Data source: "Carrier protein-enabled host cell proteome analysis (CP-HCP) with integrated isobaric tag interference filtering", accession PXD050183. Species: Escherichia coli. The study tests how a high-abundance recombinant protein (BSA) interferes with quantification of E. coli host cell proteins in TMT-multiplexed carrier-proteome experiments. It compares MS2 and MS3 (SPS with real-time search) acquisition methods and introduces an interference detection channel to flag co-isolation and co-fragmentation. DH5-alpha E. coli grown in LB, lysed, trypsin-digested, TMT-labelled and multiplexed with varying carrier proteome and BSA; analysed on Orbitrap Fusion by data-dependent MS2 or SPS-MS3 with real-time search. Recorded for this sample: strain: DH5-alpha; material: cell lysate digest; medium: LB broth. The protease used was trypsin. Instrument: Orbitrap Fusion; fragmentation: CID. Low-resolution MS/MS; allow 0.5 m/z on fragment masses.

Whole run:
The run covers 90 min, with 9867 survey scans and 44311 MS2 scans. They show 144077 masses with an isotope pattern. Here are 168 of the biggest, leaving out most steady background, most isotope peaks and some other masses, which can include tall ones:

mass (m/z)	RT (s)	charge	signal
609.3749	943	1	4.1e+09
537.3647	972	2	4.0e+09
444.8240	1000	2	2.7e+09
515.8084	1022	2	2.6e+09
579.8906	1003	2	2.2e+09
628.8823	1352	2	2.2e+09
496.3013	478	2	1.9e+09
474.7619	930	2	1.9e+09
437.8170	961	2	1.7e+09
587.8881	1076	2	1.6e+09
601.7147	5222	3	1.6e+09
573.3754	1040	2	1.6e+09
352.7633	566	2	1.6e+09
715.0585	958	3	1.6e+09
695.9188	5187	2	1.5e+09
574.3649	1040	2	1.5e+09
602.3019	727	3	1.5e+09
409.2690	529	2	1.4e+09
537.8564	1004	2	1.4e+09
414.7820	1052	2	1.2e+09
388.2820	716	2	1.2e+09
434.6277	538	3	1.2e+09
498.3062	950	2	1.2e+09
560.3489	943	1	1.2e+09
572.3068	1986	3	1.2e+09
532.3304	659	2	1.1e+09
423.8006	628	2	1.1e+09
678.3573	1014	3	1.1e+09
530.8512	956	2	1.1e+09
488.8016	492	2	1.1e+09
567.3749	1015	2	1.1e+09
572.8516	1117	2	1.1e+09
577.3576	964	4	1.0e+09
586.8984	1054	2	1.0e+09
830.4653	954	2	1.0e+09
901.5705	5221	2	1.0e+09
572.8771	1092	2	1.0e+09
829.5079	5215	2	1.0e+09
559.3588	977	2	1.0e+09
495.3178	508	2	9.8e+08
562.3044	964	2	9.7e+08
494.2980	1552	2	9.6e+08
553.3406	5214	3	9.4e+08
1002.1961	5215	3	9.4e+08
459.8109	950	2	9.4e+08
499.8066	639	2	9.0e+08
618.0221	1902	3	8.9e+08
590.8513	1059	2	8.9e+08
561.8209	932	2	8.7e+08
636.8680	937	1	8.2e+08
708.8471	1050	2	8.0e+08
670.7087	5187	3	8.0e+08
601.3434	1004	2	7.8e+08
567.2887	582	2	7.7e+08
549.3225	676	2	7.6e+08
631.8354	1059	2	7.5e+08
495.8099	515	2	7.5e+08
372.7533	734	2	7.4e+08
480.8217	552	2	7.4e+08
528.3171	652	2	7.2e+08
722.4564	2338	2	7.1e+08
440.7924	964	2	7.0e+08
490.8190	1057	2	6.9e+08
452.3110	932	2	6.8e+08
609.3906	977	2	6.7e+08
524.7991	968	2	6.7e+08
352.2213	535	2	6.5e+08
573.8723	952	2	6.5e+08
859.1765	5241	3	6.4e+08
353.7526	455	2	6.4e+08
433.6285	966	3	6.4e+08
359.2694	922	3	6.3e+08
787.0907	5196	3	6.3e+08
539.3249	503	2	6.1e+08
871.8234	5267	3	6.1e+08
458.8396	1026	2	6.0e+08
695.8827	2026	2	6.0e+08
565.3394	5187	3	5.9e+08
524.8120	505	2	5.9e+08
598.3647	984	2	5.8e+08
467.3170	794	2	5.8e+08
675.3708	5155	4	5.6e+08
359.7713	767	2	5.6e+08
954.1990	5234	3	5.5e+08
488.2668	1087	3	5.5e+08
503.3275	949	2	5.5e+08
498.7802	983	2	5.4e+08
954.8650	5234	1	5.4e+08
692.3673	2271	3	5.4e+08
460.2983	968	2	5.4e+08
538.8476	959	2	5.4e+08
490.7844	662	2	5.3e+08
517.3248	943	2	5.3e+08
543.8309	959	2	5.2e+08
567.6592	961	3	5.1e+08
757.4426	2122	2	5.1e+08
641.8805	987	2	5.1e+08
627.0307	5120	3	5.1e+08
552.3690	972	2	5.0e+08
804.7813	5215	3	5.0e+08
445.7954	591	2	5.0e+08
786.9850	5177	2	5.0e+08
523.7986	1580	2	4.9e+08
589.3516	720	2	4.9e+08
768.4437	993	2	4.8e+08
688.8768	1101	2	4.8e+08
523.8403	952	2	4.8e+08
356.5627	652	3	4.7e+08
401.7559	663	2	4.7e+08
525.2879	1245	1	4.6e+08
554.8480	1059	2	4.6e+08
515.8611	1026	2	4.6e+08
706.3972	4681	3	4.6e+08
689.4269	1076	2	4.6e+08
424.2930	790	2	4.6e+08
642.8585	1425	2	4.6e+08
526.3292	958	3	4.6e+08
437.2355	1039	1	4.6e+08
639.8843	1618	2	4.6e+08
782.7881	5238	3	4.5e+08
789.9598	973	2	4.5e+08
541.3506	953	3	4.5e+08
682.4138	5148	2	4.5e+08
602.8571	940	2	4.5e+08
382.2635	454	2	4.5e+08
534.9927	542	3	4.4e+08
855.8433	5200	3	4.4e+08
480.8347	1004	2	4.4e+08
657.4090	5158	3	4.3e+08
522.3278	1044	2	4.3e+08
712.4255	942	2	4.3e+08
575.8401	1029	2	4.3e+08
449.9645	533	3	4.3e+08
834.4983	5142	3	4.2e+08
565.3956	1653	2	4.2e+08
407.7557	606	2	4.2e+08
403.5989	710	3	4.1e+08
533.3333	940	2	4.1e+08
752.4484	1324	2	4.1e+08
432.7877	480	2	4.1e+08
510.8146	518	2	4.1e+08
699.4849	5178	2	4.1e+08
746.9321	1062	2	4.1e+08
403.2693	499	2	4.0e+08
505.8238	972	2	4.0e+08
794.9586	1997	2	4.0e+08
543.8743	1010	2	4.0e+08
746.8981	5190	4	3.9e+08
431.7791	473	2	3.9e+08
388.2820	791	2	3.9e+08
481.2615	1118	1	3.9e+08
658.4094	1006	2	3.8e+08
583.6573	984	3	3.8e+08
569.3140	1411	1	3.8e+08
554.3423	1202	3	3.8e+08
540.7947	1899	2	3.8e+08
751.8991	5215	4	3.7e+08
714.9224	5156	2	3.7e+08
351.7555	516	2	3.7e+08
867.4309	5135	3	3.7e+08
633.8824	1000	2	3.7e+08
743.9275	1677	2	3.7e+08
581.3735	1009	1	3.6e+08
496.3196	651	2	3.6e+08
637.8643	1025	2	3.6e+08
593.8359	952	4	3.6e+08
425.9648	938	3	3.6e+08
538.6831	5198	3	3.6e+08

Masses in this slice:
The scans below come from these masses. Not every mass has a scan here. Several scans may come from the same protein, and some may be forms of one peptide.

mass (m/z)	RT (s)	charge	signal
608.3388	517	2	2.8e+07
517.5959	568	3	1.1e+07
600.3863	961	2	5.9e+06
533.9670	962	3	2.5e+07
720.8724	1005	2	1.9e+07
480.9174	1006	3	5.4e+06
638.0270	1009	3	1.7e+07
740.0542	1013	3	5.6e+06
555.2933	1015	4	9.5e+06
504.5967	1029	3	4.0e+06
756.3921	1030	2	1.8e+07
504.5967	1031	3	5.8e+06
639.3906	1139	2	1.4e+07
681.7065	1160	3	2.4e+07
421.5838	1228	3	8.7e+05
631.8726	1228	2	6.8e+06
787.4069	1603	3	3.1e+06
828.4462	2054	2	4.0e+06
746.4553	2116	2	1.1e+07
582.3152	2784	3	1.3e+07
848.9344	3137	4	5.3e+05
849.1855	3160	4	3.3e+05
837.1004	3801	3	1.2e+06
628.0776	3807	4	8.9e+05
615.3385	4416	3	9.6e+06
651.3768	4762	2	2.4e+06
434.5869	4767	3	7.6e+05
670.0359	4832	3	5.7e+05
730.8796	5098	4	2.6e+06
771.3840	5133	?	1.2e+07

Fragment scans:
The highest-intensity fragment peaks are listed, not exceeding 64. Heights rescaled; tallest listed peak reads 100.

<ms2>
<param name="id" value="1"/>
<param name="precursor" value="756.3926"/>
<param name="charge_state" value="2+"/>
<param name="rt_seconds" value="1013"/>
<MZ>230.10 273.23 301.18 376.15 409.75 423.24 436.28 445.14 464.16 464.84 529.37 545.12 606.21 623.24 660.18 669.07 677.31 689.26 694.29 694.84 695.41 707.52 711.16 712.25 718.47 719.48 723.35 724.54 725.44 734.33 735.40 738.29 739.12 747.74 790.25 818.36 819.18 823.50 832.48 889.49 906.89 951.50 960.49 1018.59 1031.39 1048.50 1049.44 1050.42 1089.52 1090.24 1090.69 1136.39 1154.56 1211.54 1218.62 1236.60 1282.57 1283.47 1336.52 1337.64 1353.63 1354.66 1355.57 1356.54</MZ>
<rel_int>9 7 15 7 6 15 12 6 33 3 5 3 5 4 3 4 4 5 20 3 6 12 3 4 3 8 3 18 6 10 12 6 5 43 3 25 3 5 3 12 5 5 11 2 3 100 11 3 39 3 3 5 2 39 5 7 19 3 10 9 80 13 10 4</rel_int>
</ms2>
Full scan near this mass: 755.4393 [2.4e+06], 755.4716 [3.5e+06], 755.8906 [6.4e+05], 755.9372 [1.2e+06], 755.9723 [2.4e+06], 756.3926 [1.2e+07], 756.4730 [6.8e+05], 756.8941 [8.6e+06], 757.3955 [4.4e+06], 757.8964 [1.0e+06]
Peptide call: (tmt)-AYPQEAAEFTR - confident
Labelled peaks: 273.23 [a1] | 301.18 [b1] | 423.24 [y3] | 436.28 [a2] | 464.16 [b2] | 623.24 [y5] | 677.31 [y6-NH3] | 689.26 [b4] | 694.29 [y6] | 747.74 [precursor-H2O 2+] | 818.36 [b5] | 819.18 [b5 13C] | 823.50 [y7] | 889.49 [b6] | 951.50 [y8] | 960.49 [b7] | 1031.39 [y9-NH3] | 1048.50 [y9] | 1049.44 [y9 13C] | 1089.52 [b8] | 1211.54 [y10] | 1218.62 [b9-H2O] | 1236.60 [b9] | 1337.64 [b10]

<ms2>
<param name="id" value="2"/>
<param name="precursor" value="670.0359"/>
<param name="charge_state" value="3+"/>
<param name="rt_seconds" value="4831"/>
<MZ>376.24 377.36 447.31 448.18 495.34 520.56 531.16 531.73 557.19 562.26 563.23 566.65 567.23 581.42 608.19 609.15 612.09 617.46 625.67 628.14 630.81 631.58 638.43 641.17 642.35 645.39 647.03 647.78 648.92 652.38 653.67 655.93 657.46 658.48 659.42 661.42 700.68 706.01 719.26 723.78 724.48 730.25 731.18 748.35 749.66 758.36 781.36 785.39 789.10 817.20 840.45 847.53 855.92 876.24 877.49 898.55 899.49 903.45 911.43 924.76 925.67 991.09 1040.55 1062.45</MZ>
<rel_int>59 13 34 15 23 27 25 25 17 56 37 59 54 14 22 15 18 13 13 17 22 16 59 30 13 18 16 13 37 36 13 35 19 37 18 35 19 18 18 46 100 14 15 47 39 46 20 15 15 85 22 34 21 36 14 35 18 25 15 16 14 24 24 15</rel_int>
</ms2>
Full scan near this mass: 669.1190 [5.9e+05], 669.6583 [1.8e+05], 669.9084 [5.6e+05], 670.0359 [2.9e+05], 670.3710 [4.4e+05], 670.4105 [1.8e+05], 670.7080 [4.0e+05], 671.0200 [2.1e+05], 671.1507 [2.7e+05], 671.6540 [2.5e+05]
Peptide call: (tmt)-EIPSEIYAQWDAK(tmt) - confident
Labelled peaks: 376.24 [y1] | 377.36 [y1 13C] | 447.31 [y2] | 531.16 [b7 2+] | 562.26 [y3] | 566.65 [b8 2+] | 630.81 [b9 2+] | 723.78 [b10 2+] | 748.35 [y4] | 781.36 [b11 2+] | 785.39 [b5] | 817.20 [b12 2+] | 876.24 [y5] | 898.55 [b6] | 899.49 [b6 13C]

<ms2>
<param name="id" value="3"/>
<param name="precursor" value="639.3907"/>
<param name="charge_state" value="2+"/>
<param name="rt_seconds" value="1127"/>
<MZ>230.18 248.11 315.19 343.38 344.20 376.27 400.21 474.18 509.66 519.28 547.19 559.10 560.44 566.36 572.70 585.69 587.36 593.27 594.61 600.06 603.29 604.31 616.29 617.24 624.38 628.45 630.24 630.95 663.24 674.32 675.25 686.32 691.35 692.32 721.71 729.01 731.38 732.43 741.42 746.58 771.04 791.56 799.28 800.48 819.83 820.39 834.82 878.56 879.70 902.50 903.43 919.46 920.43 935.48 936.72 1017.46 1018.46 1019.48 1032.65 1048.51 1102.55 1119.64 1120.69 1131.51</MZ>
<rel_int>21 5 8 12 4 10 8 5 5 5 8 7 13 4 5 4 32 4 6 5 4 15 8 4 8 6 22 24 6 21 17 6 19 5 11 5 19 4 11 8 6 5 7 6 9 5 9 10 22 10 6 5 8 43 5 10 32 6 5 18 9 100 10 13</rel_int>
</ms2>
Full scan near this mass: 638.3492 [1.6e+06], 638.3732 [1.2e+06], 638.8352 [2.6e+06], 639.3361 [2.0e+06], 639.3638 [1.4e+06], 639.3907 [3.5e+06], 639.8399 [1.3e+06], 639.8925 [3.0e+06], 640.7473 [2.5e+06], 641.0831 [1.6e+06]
Peptide call: (tmt)-IGFGSPNK(tmt) - confident
Labelled peaks: 315.19 [a1] | 343.38 [b1] | 376.27 [y1] | 400.21 [b2] | 519.28 [a3] | 547.19 [b3] | 587.36 [y3] | 604.31 [b4] | 630.24 [precursor-H2O 2+] | 674.32 [y4] | 691.35 [b5] | 692.32 [b5 13C] | 731.38 [y5] | 732.43 [y5 13C] | 878.56 [y6] | 902.50 [b7] | 903.43 [b7 13C] | 935.48 [y7]

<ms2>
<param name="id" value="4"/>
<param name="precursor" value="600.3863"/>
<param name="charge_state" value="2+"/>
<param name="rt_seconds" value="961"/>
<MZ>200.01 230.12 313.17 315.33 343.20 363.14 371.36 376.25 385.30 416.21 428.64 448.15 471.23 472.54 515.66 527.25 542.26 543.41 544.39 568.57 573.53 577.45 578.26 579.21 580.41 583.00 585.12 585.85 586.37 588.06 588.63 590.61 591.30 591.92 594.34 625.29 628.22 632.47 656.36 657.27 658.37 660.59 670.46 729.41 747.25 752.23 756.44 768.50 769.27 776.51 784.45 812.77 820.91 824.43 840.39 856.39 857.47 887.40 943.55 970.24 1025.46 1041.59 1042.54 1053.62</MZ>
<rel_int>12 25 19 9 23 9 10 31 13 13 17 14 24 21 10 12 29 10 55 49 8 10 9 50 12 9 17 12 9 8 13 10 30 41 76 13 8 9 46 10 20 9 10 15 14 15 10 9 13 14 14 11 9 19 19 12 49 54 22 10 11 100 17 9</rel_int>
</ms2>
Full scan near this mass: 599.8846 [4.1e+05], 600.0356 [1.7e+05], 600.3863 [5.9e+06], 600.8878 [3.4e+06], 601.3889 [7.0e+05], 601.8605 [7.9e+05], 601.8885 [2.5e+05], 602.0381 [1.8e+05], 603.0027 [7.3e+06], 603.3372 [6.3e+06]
Peptide call: (tmt)-LQANPAK(tmt) - fairly confident
Labelled peaks: 343.20 [b1] | 376.25 [y1] | 471.23 [b2] | 542.26 [b3] | 543.41 [b3 13C] | 544.39 [y3] | 591.30 [precursor-H2O 2+] | 656.36 [b4] | 657.27 [b4 13C] | 658.37 [y4] | 729.41 [y5] | 824.43 [b6] | 857.47 [y6]

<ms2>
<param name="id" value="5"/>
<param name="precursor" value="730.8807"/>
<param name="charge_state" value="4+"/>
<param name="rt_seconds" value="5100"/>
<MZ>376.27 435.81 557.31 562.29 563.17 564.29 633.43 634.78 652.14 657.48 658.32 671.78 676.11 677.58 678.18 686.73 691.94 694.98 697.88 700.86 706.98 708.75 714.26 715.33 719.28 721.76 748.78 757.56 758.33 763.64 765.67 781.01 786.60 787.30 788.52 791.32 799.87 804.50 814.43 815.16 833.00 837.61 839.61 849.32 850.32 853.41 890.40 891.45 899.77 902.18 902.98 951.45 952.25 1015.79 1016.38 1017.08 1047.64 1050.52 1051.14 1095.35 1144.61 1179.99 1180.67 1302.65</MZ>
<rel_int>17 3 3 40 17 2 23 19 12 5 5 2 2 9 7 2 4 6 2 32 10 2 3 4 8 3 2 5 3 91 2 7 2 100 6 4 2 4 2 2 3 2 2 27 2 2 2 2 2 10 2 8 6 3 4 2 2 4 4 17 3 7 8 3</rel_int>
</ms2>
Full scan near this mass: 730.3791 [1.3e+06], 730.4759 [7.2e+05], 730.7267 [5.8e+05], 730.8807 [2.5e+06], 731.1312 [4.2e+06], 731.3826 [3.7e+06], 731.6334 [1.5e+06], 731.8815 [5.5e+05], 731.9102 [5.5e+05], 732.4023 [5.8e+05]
Peptide call: (tmt)-VTPNMSTWRPC(cam)DQVESAVAWK(tmt) - confident
Labelled peaks: 376.27 [y1] | 562.29 [y2] | 563.17 [y2 13C] | 633.43 [y3] | 652.14 [b9 2+] | 700.86 [b10 2+] | 890.40 [y6] | 902.18 [b13 2+] | 951.45 [b14 2+] | 1095.35 [b17 2+] | 1144.61 [b18 2+] | 1179.99 [b19 2+] | 1302.65 [b9]

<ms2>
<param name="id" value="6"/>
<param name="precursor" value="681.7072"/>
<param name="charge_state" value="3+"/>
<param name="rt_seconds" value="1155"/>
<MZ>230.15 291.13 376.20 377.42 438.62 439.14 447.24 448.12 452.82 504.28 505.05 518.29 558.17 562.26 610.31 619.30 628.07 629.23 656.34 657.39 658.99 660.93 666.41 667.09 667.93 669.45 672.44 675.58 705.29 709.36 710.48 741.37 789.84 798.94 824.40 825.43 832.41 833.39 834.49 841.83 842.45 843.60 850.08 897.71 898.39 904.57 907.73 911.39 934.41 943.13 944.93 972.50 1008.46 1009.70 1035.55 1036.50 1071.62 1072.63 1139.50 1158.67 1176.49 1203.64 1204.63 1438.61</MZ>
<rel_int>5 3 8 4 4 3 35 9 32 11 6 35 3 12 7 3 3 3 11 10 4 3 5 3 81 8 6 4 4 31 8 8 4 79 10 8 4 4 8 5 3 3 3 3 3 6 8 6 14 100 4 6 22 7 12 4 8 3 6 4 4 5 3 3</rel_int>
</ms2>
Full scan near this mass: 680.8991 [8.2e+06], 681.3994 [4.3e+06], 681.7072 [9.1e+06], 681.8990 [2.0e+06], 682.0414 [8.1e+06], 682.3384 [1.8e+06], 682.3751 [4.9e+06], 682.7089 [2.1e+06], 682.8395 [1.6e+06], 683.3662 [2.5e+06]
Peptide call: (tmt)-MK(tmt)GEMPSDFDAK(tmt) - confident
Labelled peaks: 376.20 [y1] | 447.24 [y2] | 448.12 [y2 13C] | 452.82 [b4 2+] | 518.29 [b5 2+] | 562.26 [y3] | 610.31 [b7 2+] | 667.93 [b8 2+] | 709.36 [y4] | 710.48 [y4 13C] | 741.37 [b9 2+] | 789.84 [b10-H2O 2+] | 798.94 [b10 2+] | 824.40 [y5] | 834.49 [b11 2+] | 841.83 [y11 2+] | 904.57 [b4] | 911.39 [y6] | 1008.46 [y7] | 1035.55 [b5] | 1036.50 [b5 13C] | 1139.50 [y8]

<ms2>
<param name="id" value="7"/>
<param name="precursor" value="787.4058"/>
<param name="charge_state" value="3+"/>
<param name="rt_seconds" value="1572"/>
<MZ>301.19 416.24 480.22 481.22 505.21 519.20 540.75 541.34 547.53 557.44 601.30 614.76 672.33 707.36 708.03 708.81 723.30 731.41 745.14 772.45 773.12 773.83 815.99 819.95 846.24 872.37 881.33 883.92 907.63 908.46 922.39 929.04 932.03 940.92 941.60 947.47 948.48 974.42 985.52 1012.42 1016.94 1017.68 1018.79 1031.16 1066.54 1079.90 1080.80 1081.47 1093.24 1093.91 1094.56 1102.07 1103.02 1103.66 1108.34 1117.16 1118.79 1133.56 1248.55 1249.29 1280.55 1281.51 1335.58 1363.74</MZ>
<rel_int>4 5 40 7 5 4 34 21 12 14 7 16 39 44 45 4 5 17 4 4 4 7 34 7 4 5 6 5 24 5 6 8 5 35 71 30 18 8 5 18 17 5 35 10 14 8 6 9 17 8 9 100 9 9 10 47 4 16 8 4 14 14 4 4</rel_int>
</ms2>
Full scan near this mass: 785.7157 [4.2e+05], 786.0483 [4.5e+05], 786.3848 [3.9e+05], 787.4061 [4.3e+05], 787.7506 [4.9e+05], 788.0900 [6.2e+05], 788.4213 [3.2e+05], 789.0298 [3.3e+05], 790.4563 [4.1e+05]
Peptide call: (tmt)-VSMPSTDAFDK(tmt)QDAAYR - confident
Labelled peaks: 301.19 [a1] | 416.24 [b2] | 480.22 [y4] | 481.22 [y4 13C] | 540.75 [y7 2+] | 672.33 [y9 2+] | 707.36 [y10 2+] | 723.30 [y6] | 731.41 [b5] | 883.92 [b12 2+] | 907.63 [y14 2+] | 932.03 [b13-H2O 2+] | 940.92 [b13 2+] | 947.47 [b7] | 948.48 [b7 13C] | 1012.42 [b15 2+] | 1016.94 [y16 2+] | 1280.55 [b10]

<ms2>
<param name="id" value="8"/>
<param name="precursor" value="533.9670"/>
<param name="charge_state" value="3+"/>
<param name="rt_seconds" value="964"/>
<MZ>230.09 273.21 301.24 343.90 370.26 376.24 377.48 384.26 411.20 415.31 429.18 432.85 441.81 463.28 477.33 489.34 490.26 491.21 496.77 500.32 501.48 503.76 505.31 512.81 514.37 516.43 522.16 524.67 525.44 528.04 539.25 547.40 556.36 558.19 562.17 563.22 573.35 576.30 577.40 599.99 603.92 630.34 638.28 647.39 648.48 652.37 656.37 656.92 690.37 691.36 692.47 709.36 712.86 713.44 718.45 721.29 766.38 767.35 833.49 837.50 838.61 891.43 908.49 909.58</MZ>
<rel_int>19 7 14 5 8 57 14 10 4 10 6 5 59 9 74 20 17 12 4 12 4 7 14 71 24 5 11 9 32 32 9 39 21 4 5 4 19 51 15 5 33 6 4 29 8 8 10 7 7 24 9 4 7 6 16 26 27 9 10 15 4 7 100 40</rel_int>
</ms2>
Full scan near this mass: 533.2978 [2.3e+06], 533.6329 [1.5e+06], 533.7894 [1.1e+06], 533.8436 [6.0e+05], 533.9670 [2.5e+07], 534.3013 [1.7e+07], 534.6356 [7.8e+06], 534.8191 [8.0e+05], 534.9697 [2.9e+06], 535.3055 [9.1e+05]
Peptide call: (tmt)-DIDGHDAASIK(tmt) - confident
Labelled peaks: 376.24 [y1] | 384.26 [b5 2+] | 441.81 [b6 2+] | 477.33 [b7 2+] | 489.34 [y2] | 503.76 [b8-H2O 2+] | 505.31 [y8-H2O 2+] | 512.81 [b8 2+] | 514.37 [y8 2+] | 528.04 [precursor-H2O 3+] | 547.40 [b9-H2O 2+] | 556.36 [b9 2+] | 573.35 [b3] | 576.30 [y3] | 577.40 [y3 13C] | 603.92 [b10-H2O 2+] | 647.39 [y4] | 648.48 [y4 13C] | 718.45 [y5] | 833.49 [y6]

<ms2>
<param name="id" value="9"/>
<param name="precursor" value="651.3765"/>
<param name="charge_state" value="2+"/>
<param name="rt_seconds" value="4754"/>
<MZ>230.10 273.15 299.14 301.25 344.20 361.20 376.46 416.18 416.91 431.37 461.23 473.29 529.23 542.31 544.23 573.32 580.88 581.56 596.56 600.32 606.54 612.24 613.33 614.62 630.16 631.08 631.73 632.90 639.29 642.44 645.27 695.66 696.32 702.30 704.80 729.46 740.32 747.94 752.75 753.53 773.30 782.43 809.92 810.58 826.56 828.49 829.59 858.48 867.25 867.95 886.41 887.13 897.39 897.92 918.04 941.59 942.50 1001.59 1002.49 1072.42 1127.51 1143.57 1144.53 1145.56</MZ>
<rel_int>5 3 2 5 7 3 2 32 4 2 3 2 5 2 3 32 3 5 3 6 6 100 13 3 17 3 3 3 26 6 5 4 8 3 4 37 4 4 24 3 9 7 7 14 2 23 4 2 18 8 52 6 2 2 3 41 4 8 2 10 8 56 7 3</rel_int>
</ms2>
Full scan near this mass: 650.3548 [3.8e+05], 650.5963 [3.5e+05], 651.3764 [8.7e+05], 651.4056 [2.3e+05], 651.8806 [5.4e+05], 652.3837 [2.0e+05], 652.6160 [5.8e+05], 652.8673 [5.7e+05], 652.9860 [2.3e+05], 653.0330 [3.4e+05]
Peptide call: (tmt)-ADIAEVLWR - confident
Labelled peaks: 273.15 [a1] | 301.25 [b1] | 344.20 [y2-NH3] | 361.20 [y2] | 416.18 [b2] | 529.23 [b3] | 573.32 [y4] | 600.32 [b4] | 702.30 [y5] | 729.46 [b5] | 773.30 [y6] | 810.58 [b6-H2O] | 828.49 [b6] | 829.59 [b6 13C] | 886.41 [y7] | 941.59 [b7] | 942.50 [b7 13C] | 1001.59 [y8] | 1002.49 [y8 13C] | 1127.51 [b8]

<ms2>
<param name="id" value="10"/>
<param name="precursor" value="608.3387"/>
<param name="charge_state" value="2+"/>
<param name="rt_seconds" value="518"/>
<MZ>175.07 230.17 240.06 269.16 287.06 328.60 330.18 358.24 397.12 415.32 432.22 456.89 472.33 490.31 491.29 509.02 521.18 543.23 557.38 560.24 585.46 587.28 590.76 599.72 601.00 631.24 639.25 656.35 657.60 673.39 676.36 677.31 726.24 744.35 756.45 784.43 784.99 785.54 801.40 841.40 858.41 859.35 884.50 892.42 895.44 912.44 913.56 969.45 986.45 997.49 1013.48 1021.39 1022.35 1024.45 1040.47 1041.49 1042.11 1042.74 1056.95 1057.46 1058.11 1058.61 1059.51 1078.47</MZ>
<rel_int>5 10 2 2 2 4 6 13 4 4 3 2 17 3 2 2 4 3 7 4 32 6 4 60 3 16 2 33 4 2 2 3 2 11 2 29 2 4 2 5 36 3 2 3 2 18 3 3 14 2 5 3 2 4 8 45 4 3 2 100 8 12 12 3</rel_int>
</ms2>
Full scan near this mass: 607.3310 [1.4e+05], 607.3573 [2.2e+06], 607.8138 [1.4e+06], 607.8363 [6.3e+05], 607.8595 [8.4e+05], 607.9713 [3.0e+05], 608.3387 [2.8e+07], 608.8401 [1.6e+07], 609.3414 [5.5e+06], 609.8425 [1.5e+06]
Peptide call: (tmt)-QNLAQQER - confident
Labelled peaks: 175.07 [y1] | 287.06 [y2-NH3] | 330.18 [a1] | 358.24 [b1] | 432.22 [y3] | 472.33 [b2] | 543.23 [y4-NH3] | 557.38 [a3] | 560.24 [y4] | 585.46 [b3] | 599.72 [precursor-H2O 2+] | 631.24 [y5] | 639.25 [b4-NH3] | 656.35 [b4] | 744.35 [y6] | 756.45 [a5] | 784.43 [b5] | 841.40 [y7-NH3] | 858.41 [y7] | 859.35 [y7 13C] | 884.50 [a6] | 895.44 [b6-NH3] | 912.44 [b6] | 913.56 [b6 13C] | 1013.48 [a7] | 1024.45 [b7-NH3] | 1041.49 [b7]

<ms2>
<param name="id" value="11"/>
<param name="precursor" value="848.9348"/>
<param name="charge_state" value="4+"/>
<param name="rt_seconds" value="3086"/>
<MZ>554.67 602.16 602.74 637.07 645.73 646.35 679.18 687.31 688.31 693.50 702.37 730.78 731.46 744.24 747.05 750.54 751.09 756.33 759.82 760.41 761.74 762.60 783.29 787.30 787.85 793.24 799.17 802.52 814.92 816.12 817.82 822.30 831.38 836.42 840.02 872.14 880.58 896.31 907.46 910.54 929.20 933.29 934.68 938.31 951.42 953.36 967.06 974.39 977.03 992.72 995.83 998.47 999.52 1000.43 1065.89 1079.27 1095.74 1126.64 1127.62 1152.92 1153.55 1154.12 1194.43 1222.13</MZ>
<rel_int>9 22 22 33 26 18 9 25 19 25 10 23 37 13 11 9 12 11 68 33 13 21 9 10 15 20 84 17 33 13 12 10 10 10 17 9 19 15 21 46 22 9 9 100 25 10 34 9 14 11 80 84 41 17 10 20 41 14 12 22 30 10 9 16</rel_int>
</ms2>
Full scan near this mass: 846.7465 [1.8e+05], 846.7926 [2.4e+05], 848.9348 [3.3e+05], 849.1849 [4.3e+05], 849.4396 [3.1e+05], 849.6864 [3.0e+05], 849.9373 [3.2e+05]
Peptide call: (tmt)-QVMVYTHDSIGLGEDGPTHQPVEQVASLR - confident
Labelled peaks: 645.73 [b9 2+] | 687.31 [b4] | 702.37 [b10 2+] | 730.78 [b11 2+ or y21 3+] | 759.82 [y14 2+] | 787.30 [b12 2+] | 799.17 [b20 3+] | 802.52 [y7] | 814.92 [y23 3+] | 880.58 [b14 2+] | 910.54 [y17 2+] | 938.31 [b15 2+] | 951.42 [b6] | 967.06 [y18 2+] | 995.83 [y19 2+] | 998.47 [y9] | 999.52 [y9 13C] | 1095.74 [y21 2+] | 1126.64 [y10] | 1127.62 [y10 13C] | 1153.55 [y22 2+]

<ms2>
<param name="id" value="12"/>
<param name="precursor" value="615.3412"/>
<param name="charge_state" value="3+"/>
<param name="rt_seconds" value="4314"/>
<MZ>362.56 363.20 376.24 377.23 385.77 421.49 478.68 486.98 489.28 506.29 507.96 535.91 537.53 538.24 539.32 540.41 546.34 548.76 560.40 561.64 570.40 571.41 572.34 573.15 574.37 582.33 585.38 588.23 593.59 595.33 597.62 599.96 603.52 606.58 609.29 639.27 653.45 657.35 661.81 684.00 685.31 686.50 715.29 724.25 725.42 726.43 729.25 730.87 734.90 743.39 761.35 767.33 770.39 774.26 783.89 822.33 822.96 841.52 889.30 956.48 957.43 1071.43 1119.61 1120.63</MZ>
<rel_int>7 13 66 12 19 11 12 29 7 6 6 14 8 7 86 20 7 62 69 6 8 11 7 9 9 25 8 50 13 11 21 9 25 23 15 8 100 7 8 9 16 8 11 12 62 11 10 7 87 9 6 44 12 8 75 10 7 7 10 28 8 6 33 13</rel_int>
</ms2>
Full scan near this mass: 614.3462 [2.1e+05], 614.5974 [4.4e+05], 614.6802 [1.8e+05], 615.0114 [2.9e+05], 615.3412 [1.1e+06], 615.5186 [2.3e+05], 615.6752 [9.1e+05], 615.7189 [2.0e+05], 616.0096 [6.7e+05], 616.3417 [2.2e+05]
Peptide call: (tmt)-AVEAGIADYWYK(tmt) - confident
Labelled peaks: 363.20 [y3 2+] | 376.24 [y1] | 377.23 [y1 13C] | 385.77 [b6 2+] | 421.49 [b7 2+] | 478.68 [b8 2+] | 538.24 [y6 2+] | 539.32 [y2] | 540.41 [y2 13C] | 560.40 [b9 2+] | 582.33 [b4-H2O] | 585.38 [y7-H2O 2+] | 609.29 [precursor-H2O 3+] | 639.27 [b5-H2O] | 653.45 [b10 2+] | 657.35 [b5] | 725.42 [y3] | 726.43 [y3 13C] | 734.90 [b11 2+] | 770.39 [b6] | 841.52 [b7] | 956.48 [b8] | 957.43 [b8 13C] | 1119.61 [b9] | 1120.63 [b9 13C]

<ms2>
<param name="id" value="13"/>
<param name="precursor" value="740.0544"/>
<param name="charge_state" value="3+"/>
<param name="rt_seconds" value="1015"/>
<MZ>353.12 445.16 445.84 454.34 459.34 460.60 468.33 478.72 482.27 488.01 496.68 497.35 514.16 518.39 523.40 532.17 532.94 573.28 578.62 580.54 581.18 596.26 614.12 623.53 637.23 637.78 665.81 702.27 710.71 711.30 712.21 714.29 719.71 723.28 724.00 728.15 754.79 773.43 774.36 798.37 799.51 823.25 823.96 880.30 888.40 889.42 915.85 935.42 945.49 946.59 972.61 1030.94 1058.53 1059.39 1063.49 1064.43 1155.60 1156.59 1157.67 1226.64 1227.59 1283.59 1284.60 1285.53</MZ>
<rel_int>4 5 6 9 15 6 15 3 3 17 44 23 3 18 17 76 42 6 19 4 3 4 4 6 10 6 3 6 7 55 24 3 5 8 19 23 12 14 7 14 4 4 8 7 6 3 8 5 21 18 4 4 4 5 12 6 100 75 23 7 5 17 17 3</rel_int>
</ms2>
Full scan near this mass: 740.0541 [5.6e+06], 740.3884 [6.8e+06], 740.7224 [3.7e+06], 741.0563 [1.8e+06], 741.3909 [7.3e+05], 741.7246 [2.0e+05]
Peptide call: (tmt)-AGTHDSHGAPLGDAEIALTR - confident
Labelled peaks: 459.34 [b3] | 468.33 [b7 2+] | 496.68 [b8 2+] | 523.40 [b9-H2O 2+] | 532.17 [b9 2+] | 573.28 [y5] | 578.62 [y11 2+] | 596.26 [b4] | 637.23 [b11 2+] | 665.81 [b12 2+] | 711.30 [b5] | 712.21 [b5 13C] | 714.29 [b13-H2O 2+] | 723.28 [b13 2+] | 754.79 [y15 2+] | 773.43 [y7] | 774.36 [y7 13C] | 798.37 [b6] | 799.51 [b6 13C] | 888.40 [y8] | 889.42 [y8 13C] | 935.42 [b7] | 945.49 [y9] | 1058.53 [y10] | 1063.49 [b9] | 1064.43 [b9 13C] | 1155.60 [y11] | 1156.59 [y11 13C] | 1226.64 [y12] | 1227.59 [y12 13C] | 1283.59 [y13] | 1284.60 [y13 13C]

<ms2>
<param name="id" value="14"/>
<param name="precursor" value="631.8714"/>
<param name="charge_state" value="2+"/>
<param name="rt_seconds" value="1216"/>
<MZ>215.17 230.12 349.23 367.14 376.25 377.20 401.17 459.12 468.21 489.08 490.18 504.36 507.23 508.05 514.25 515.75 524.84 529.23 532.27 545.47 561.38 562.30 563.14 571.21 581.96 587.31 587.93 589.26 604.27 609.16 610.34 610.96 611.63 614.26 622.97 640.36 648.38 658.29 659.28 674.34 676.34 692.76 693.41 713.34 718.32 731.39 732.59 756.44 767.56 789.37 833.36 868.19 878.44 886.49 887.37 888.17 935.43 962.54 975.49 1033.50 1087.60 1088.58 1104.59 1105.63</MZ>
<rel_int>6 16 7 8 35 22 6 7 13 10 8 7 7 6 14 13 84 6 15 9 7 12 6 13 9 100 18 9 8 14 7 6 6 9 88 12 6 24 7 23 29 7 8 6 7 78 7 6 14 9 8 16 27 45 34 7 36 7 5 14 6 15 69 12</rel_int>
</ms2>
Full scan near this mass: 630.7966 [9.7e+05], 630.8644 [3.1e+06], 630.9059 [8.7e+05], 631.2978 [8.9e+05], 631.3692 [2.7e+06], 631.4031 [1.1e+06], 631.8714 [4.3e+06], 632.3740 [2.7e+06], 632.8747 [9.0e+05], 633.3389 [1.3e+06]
Compared with scan 3, this peptide measures about 15.04 Da lighter. The peaks in common include scan 3's y1, y3, y4, y5, y6 and y7. Moved by the same mass: scan 3's b3 to 532.27 (b5 here), b4 to 589.26 (b6 here), b5 to 676.34 (b7 here).
Peptide call: TIIGFGSPNK(tmt) - confident
Labelled peaks: 215.17 [b2] | 367.14 [b4-H2O] | 376.25 [y1] | 468.21 [y7 2+] | 504.36 [a5] | 514.25 [b5-H2O] | 515.75 [y8-H2O 2+] | 524.84 [y8 2+] | 532.27 [b5] | 561.38 [a6] | 571.21 [b6-H2O] | 587.31 [y3] | 589.26 [b6] | 622.97 [precursor-H2O 2+] | 648.38 [a7] | 658.29 [b7-H2O] | 659.28 [b7-H2O 13C] | 674.34 [y4] | 676.34 [b7] | 713.34 [y5-H2O] | 731.39 [y5] | 732.59 [y5 13C] | 878.44 [y6] | 935.43 [y7]

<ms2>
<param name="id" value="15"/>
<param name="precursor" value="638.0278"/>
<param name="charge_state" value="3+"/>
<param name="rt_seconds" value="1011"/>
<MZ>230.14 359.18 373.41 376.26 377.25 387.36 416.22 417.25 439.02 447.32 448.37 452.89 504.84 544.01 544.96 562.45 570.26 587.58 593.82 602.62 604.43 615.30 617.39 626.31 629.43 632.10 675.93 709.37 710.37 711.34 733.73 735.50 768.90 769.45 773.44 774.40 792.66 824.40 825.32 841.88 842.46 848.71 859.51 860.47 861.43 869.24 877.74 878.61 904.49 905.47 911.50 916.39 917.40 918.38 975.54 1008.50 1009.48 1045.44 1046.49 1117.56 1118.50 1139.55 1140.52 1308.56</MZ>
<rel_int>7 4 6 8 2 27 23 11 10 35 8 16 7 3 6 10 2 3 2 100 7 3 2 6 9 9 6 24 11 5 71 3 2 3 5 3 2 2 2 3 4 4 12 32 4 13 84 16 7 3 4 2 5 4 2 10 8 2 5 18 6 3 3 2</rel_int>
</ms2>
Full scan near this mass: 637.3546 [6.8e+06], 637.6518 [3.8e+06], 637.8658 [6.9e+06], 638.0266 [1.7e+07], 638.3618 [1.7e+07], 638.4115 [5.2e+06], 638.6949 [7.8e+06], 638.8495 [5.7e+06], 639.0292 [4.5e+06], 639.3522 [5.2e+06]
Compared with scan 6, this peptide measures about 131.04 Da lighter. Shared peaks include scan 6's y1, y2, y3, y4, y5, y6, y7 and y8. Moved by the same mass, divided by the ion's charge: that scan's b4 to 773.44 (b3 here), b4 2+ to 387.36 (b3 2+ here), b5 to 904.49 (b4 here), b5 2+ to 452.89 (b4 2+ here), b7 2+ to 544.96 (b6 2+ here).
Peptide call: (tmt)-K(tmt)GEMPSDFDAK(tmt) - confident
Labelled peaks: 376.26 [y1] | 377.25 [y1 13C] | 387.36 [b3 2+] | 447.32 [y2] | 448.37 [y2 13C] | 452.89 [b4 2+] | 504.84 [y7 2+] | 544.96 [b6 2+] | 562.45 [y3] | 570.26 [y8 2+] | 602.62 [b7 2+] | 632.10 [precursor-H2O 3+] | 675.93 [b8 2+] | 709.37 [y4] | 710.37 [y4 13C] | 733.73 [b9 2+] | 768.90 [b10 2+] | 773.44 [b3] | 774.40 [b3 13C] | 824.40 [y5] | 904.49 [b4] | 905.47 [b4 13C] | 911.50 [y6] | 1008.50 [y7] | 1139.55 [y8] | 1140.52 [y8 13C] | 1308.56 [y10-NH3]

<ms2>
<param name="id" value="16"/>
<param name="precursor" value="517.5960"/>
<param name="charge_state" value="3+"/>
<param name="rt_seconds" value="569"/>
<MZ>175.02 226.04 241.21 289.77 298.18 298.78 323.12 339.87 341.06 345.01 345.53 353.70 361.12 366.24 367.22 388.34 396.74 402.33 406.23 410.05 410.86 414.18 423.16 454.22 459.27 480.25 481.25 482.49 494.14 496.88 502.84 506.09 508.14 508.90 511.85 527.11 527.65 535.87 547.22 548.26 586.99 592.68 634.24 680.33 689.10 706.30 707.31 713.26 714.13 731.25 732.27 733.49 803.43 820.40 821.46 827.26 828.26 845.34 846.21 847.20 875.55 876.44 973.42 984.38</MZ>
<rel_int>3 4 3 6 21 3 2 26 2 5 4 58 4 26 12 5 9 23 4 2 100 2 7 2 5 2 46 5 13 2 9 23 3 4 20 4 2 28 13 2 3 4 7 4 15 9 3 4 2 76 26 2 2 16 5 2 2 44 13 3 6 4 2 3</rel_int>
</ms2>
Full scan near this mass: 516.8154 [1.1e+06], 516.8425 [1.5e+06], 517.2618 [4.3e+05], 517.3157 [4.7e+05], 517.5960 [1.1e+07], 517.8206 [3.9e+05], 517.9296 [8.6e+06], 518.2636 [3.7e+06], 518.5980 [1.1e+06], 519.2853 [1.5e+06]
Peptide call: (tmt)-HNPQNPSWADR - confident
Labelled peaks: 175.02 [y1] | 241.21 [b2 2+] | 289.77 [b3 2+] | 353.70 [b4 2+] | 361.12 [y3] | 366.24 [y6 2+] | 410.86 [b5 2+] | 423.16 [y7 2+] | 459.27 [b6 2+] | 481.25 [b2] | 494.14 [b7-H2O 2+ or b7-NH3 2+] | 502.84 [b7 2+] | 511.85 [precursor-H2O 3+] | 535.87 [y9 2+] | 547.22 [y4] | 548.26 [y4 13C] | 592.68 [y10 2+] | 634.24 [y5] | 689.10 [b10 2+] | 706.30 [b4] | 707.31 [b4 13C] | 713.26 [y6-H2O] | 714.13 [y6-H2O 13C] | 731.25 [y6] | 732.27 [y6 13C] | 820.40 [b5] | 821.46 [b5 13C] | 845.34 [y7] | 846.21 [y7 13C] | 973.42 [y8]

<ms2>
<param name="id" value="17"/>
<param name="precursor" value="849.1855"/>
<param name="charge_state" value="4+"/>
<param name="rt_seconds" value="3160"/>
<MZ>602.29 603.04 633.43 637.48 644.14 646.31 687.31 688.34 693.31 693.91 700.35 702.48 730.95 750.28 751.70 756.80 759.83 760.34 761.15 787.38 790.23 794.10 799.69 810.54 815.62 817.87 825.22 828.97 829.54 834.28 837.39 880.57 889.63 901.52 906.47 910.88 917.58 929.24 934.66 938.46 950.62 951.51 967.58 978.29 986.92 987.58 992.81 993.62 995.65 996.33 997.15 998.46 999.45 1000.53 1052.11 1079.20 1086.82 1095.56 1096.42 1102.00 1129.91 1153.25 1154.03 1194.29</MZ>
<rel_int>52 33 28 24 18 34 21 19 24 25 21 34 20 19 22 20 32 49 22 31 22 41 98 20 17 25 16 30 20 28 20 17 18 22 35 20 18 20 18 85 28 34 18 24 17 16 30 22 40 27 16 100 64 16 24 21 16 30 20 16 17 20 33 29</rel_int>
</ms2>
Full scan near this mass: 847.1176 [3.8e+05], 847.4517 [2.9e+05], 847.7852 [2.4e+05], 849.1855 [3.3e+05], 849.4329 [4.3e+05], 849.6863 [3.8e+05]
Peptide call: (tmt)-QVMVYTHDSIGLGEDGPTHQ(deam)PVEQVASLR - tentative; alternatively (tmt)-QVMVYTHDSIGLGEDGPTHQPVEQVASLR via the M+1 peak - doubtful; alternatively (tmt)-QVMVYTHDSIGLGEDGPTHQPVEQ(deam)VASLR - doubtful
Labelled peaks (first sequence): 602.29 [b8 2+] | 687.31 [b4] | 702.48 [b10 2+ or y20 3+] | 760.34 [y14 2+] | 787.38 [b12 2+] | 799.69 [b20 3+] | 817.87 [y15 2+] | 880.57 [b14 2+] | 901.52 [y8] | 910.88 [y17 2+] | 938.46 [b15 2+] | 951.51 [b6] | 967.58 [y18 2+] | 996.33 [y19 2+] | 998.46 [y9] | 999.45 [y9 13C] | 1154.03 [y22 2+]

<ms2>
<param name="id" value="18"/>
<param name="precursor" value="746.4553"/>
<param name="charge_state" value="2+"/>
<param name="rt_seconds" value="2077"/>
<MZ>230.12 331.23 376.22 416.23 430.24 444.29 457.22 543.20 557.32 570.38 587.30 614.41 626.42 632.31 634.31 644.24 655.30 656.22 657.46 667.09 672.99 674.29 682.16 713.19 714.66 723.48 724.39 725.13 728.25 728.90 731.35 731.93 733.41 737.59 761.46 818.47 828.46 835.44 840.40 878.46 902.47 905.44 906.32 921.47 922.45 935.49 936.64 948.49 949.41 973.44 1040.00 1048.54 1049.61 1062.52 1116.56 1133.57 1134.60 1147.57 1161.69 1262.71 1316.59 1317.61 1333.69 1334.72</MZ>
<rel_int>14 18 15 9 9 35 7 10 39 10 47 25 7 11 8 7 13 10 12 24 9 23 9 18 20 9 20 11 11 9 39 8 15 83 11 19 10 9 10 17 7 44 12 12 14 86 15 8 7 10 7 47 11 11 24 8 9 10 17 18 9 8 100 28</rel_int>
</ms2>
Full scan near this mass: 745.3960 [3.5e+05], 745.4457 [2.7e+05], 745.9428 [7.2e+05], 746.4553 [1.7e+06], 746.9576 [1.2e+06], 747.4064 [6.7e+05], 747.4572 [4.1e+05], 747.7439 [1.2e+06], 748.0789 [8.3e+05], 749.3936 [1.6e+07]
Against scan 14, the neutral mass is about 229.17 Da heavier. The peaks in common include scan 14's y1, y3, y4, y5, y6 and y7. Moved by the same mass: scan 14's b2 to 444.29, b5 to 761.46, b6 to 818.47, b7 to 905.44.
Peptide call: (tmt)-TIIGFGSPNK(tmt) - confident
Labelled peaks: 331.23 [b1] | 376.22 [y1] | 416.23 [a2] | 444.29 [b2] | 557.32 [b3] | 570.38 [y3-NH3] | 587.30 [y3] | 614.41 [b4] | 674.29 [y4] | 731.35 [y5] | 733.41 [a5] | 737.59 [precursor-H2O 2+] | 761.46 [b5] | 818.47 [b6] | 878.46 [y6] | 905.44 [b7] | 906.32 [b7 13C] | 935.49 [y7] | 936.64 [y7 13C] | 1048.54 [y8] | 1049.61 [y8 13C] | 1116.56 [b9] | 1161.69 [y9]

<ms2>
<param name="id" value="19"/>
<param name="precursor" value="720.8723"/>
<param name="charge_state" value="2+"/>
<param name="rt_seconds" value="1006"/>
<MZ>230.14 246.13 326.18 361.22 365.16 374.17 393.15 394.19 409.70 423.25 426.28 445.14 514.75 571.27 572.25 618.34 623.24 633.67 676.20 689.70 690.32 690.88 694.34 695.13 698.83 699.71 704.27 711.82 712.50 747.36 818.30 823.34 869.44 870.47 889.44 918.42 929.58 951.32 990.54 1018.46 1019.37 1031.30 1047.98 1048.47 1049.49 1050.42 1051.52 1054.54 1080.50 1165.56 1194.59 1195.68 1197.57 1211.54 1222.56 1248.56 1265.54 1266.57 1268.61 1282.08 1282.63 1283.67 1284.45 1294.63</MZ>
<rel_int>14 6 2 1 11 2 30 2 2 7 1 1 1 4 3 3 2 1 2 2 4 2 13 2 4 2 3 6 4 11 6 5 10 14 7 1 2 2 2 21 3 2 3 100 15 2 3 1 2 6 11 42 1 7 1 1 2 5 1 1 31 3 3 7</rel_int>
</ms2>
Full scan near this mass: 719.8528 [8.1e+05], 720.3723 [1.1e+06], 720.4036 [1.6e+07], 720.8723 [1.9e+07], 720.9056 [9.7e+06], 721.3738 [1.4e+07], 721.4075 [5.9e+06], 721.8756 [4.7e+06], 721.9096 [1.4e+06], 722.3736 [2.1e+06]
Compared with scan 1, this peptide measures about 71.04 Da lighter. The peaks in common include that scan's y3, y6, y7, y8 and y9. Moved by the same mass: scan 1's b2 to 393.15 (b1 here), b4 to 618.34 (b3 here), b5 to 747.36 (b4 here), b6 to 818.30 (b5 here), b7 to 889.44 (b6 here).
Peptide call: (tmt)-YPQEAAEFTR - confident
Labelled peaks: 365.16 [a1] | 393.15 [b1] | 394.19 [b1 13C] | 423.25 [y3] | 618.34 [b3] | 694.34 [y6] | 711.82 [precursor-H2O 2+] | 747.36 [b4] | 818.30 [b5] | 823.34 [y7] | 889.44 [b6] | 951.32 [y8] | 1018.46 [b7] | 1019.37 [b7 13C] | 1048.47 [y9] | 1049.49 [y9 13C] | 1165.56 [b8] | 1248.56 [b9-H2O] | 1266.57 [b9]

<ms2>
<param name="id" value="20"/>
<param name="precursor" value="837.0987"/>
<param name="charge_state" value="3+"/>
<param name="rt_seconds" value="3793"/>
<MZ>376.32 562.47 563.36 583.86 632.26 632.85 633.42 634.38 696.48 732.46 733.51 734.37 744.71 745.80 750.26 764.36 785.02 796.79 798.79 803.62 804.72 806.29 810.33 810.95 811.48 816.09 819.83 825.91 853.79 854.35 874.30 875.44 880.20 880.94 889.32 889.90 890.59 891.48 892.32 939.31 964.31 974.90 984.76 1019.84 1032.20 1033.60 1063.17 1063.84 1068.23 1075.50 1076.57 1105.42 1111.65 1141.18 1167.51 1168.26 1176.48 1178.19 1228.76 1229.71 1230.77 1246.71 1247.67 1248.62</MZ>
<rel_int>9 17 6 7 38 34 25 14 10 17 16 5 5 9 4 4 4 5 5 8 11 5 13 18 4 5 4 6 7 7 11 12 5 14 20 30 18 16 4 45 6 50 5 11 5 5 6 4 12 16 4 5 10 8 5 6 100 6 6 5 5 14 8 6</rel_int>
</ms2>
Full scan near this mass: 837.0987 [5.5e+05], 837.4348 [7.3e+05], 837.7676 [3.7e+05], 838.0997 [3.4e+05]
Compared with scan 5, this peptide measures about 411.22 Da lighter. Recurring here: scan 5's y1, y2, y3 and y6. Moved by the same mass, divided by the ion's charge: scan 5's b13 2+ to 696.48 (b9 2+ here), b14 2+ to 745.80 (b10 2+ here), b17 2+ to 889.90 (b13 2+ here), b18 2+ to 939.31 (b14 2+ here).
Peptide call: (tmt)-MSTWRPC(cam)DQVESAVAWK(tmt) - confident
Labelled peaks: 376.32 [y1] | 562.47 [y2] | 563.36 [y2 13C] | 632.26 [b8 2+] | 633.42 [y3] | 696.48 [b9 2+] | 732.46 [y4] | 745.80 [b10 2+] | 803.62 [y5] | 810.33 [b11 2+ or y12 2+] | 889.90 [b13 2+] | 890.59 [y6] | 939.31 [b14 2+] | 974.90 [b15 2+] | 1075.50 [y16 2+] | 1228.76 [y9-H2O] | 1246.71 [y9] | 1247.67 [y9 13C]

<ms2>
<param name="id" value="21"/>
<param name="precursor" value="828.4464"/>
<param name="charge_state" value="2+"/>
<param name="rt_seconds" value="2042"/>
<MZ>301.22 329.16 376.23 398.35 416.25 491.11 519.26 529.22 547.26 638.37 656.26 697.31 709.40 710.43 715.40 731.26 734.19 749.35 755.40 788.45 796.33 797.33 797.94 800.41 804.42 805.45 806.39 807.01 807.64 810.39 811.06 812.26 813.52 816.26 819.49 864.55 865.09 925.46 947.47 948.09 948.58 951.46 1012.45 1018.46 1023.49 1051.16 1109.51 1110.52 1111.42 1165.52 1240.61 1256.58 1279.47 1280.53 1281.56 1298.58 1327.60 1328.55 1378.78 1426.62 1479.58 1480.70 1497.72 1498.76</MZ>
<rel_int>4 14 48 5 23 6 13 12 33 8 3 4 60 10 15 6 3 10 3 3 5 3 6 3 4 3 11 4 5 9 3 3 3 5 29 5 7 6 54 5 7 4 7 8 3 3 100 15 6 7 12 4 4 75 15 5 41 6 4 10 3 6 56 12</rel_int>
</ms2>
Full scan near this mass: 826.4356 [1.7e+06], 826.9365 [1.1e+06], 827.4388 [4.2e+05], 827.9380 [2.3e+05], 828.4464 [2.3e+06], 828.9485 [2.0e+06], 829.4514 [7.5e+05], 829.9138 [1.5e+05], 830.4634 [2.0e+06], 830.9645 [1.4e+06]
Compared with scan 7, the neutral mass is about 704.32 Da lighter. Recurring here: scan 7's b2, b5, b7 and b10.
Peptide call: (tmt)-VSMPSTDAFDK(tmt) - confident
Labelled peaks: 301.22 [a1] | 329.16 [b1] | 376.23 [y1] | 398.35 [b2-H2O] | 416.25 [b2] | 519.26 [a3] | 529.22 [b3-H2O] | 547.26 [b3] | 638.37 [y3] | 709.40 [y4] | 710.43 [y4 13C] | 731.26 [b5] | 804.42 [a6] | 806.39 [y5-H2O] | 819.49 [precursor-H2O 2+] | 925.46 [y6] | 947.47 [b7] | 1012.45 [y7] | 1018.46 [b8] | 1109.51 [y8] | 1110.52 [y8 13C] | 1165.52 [b9] | 1240.61 [y9] | 1280.53 [b10] | 1281.56 [b10 13C] | 1327.60 [y10] | 1328.55 [y10 13C]

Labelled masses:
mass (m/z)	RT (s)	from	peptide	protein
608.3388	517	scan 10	(tmt)-QNLAQQER	tktA
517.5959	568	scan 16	(tmt)-HNPQNPSWADR	tktA
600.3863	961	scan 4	(tmt)-LQANPAK(tmt)	tktA (or a close relative)
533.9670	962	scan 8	(tmt)-DIDGHDAASIK(tmt)	tktA
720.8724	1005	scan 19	(tmt)-YPQEAAEFTR	tktA
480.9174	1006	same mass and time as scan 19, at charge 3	(tmt)-YPQEAAEFTR	tktA
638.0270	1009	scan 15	(tmt)-K(tmt)GEMPSDFDAK(tmt)	tktA
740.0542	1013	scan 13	(tmt)-AGTHDSHGAPLGDAEIALTR	tktA
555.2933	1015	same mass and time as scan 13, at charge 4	(tmt)-AGTHDSHGAPLGDAEIALTR	tktA
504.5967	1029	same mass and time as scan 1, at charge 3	(tmt)-AYPQEAAEFTR	tktA
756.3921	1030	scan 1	(tmt)-AYPQEAAEFTR	tktA
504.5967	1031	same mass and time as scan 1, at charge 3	(tmt)-AYPQEAAEFTR	tktA
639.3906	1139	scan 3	(tmt)-IGFGSPNK(tmt)	tktA (or a close relative)
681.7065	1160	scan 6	(tmt)-MK(tmt)GEMPSDFDAK(tmt)	tktA
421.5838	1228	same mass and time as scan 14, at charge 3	TIIGFGSPNK(tmt)	tktA
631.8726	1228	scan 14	TIIGFGSPNK(tmt)	tktA
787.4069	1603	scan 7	(tmt)-VSMPSTDAFDK(tmt)QDAAYR	tktA
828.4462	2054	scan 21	(tmt)-VSMPSTDAFDK(tmt)	tktA
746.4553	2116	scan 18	(tmt)-TIIGFGSPNK(tmt)	tktA
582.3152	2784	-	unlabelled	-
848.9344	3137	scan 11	(tmt)-QVMVYTHDSIGLGEDGPTHQPVEQVASLR	tktA
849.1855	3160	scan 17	(tmt)-QVMVYTHDSIGLGEDGPTHQ(deam)PVEQVASLR (modification uncertain)	tktA
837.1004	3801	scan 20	(tmt)-MSTWRPC(cam)DQVESAVAWK(tmt)	tktA
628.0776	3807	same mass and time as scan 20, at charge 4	(tmt)-MSTWRPC(cam)DQVESAVAWK(tmt)	tktA
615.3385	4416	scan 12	(tmt)-AVEAGIADYWYK(tmt)	tktA (or a close relative)
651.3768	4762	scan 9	(tmt)-ADIAEVLWR	tktA
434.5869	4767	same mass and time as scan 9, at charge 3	(tmt)-ADIAEVLWR	tktA
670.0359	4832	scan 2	(tmt)-EIPSEIYAQWDAK(tmt)	tktA
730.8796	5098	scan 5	(tmt)-VTPNMSTWRPC(cam)DQVESAVAWK(tmt)	tktA
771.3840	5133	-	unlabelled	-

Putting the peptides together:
- Scans 1, 2, 3, 4, 5, 6, 7, 8, 9, 10, 11, 12, 13, 14, 15, 16, 17, 18, 19, 20 and 21: 19 peptides of Transketolase 1 (tktA, P27302). These scans cover residues 34-42, 47-57, 215-225, 245-274, 285-297, 317-327, 329-340, 348-354, 455-504, 521-528, 581-597 and 610-621 of its 663 residues. 3 of the peptides could also come from a close relative.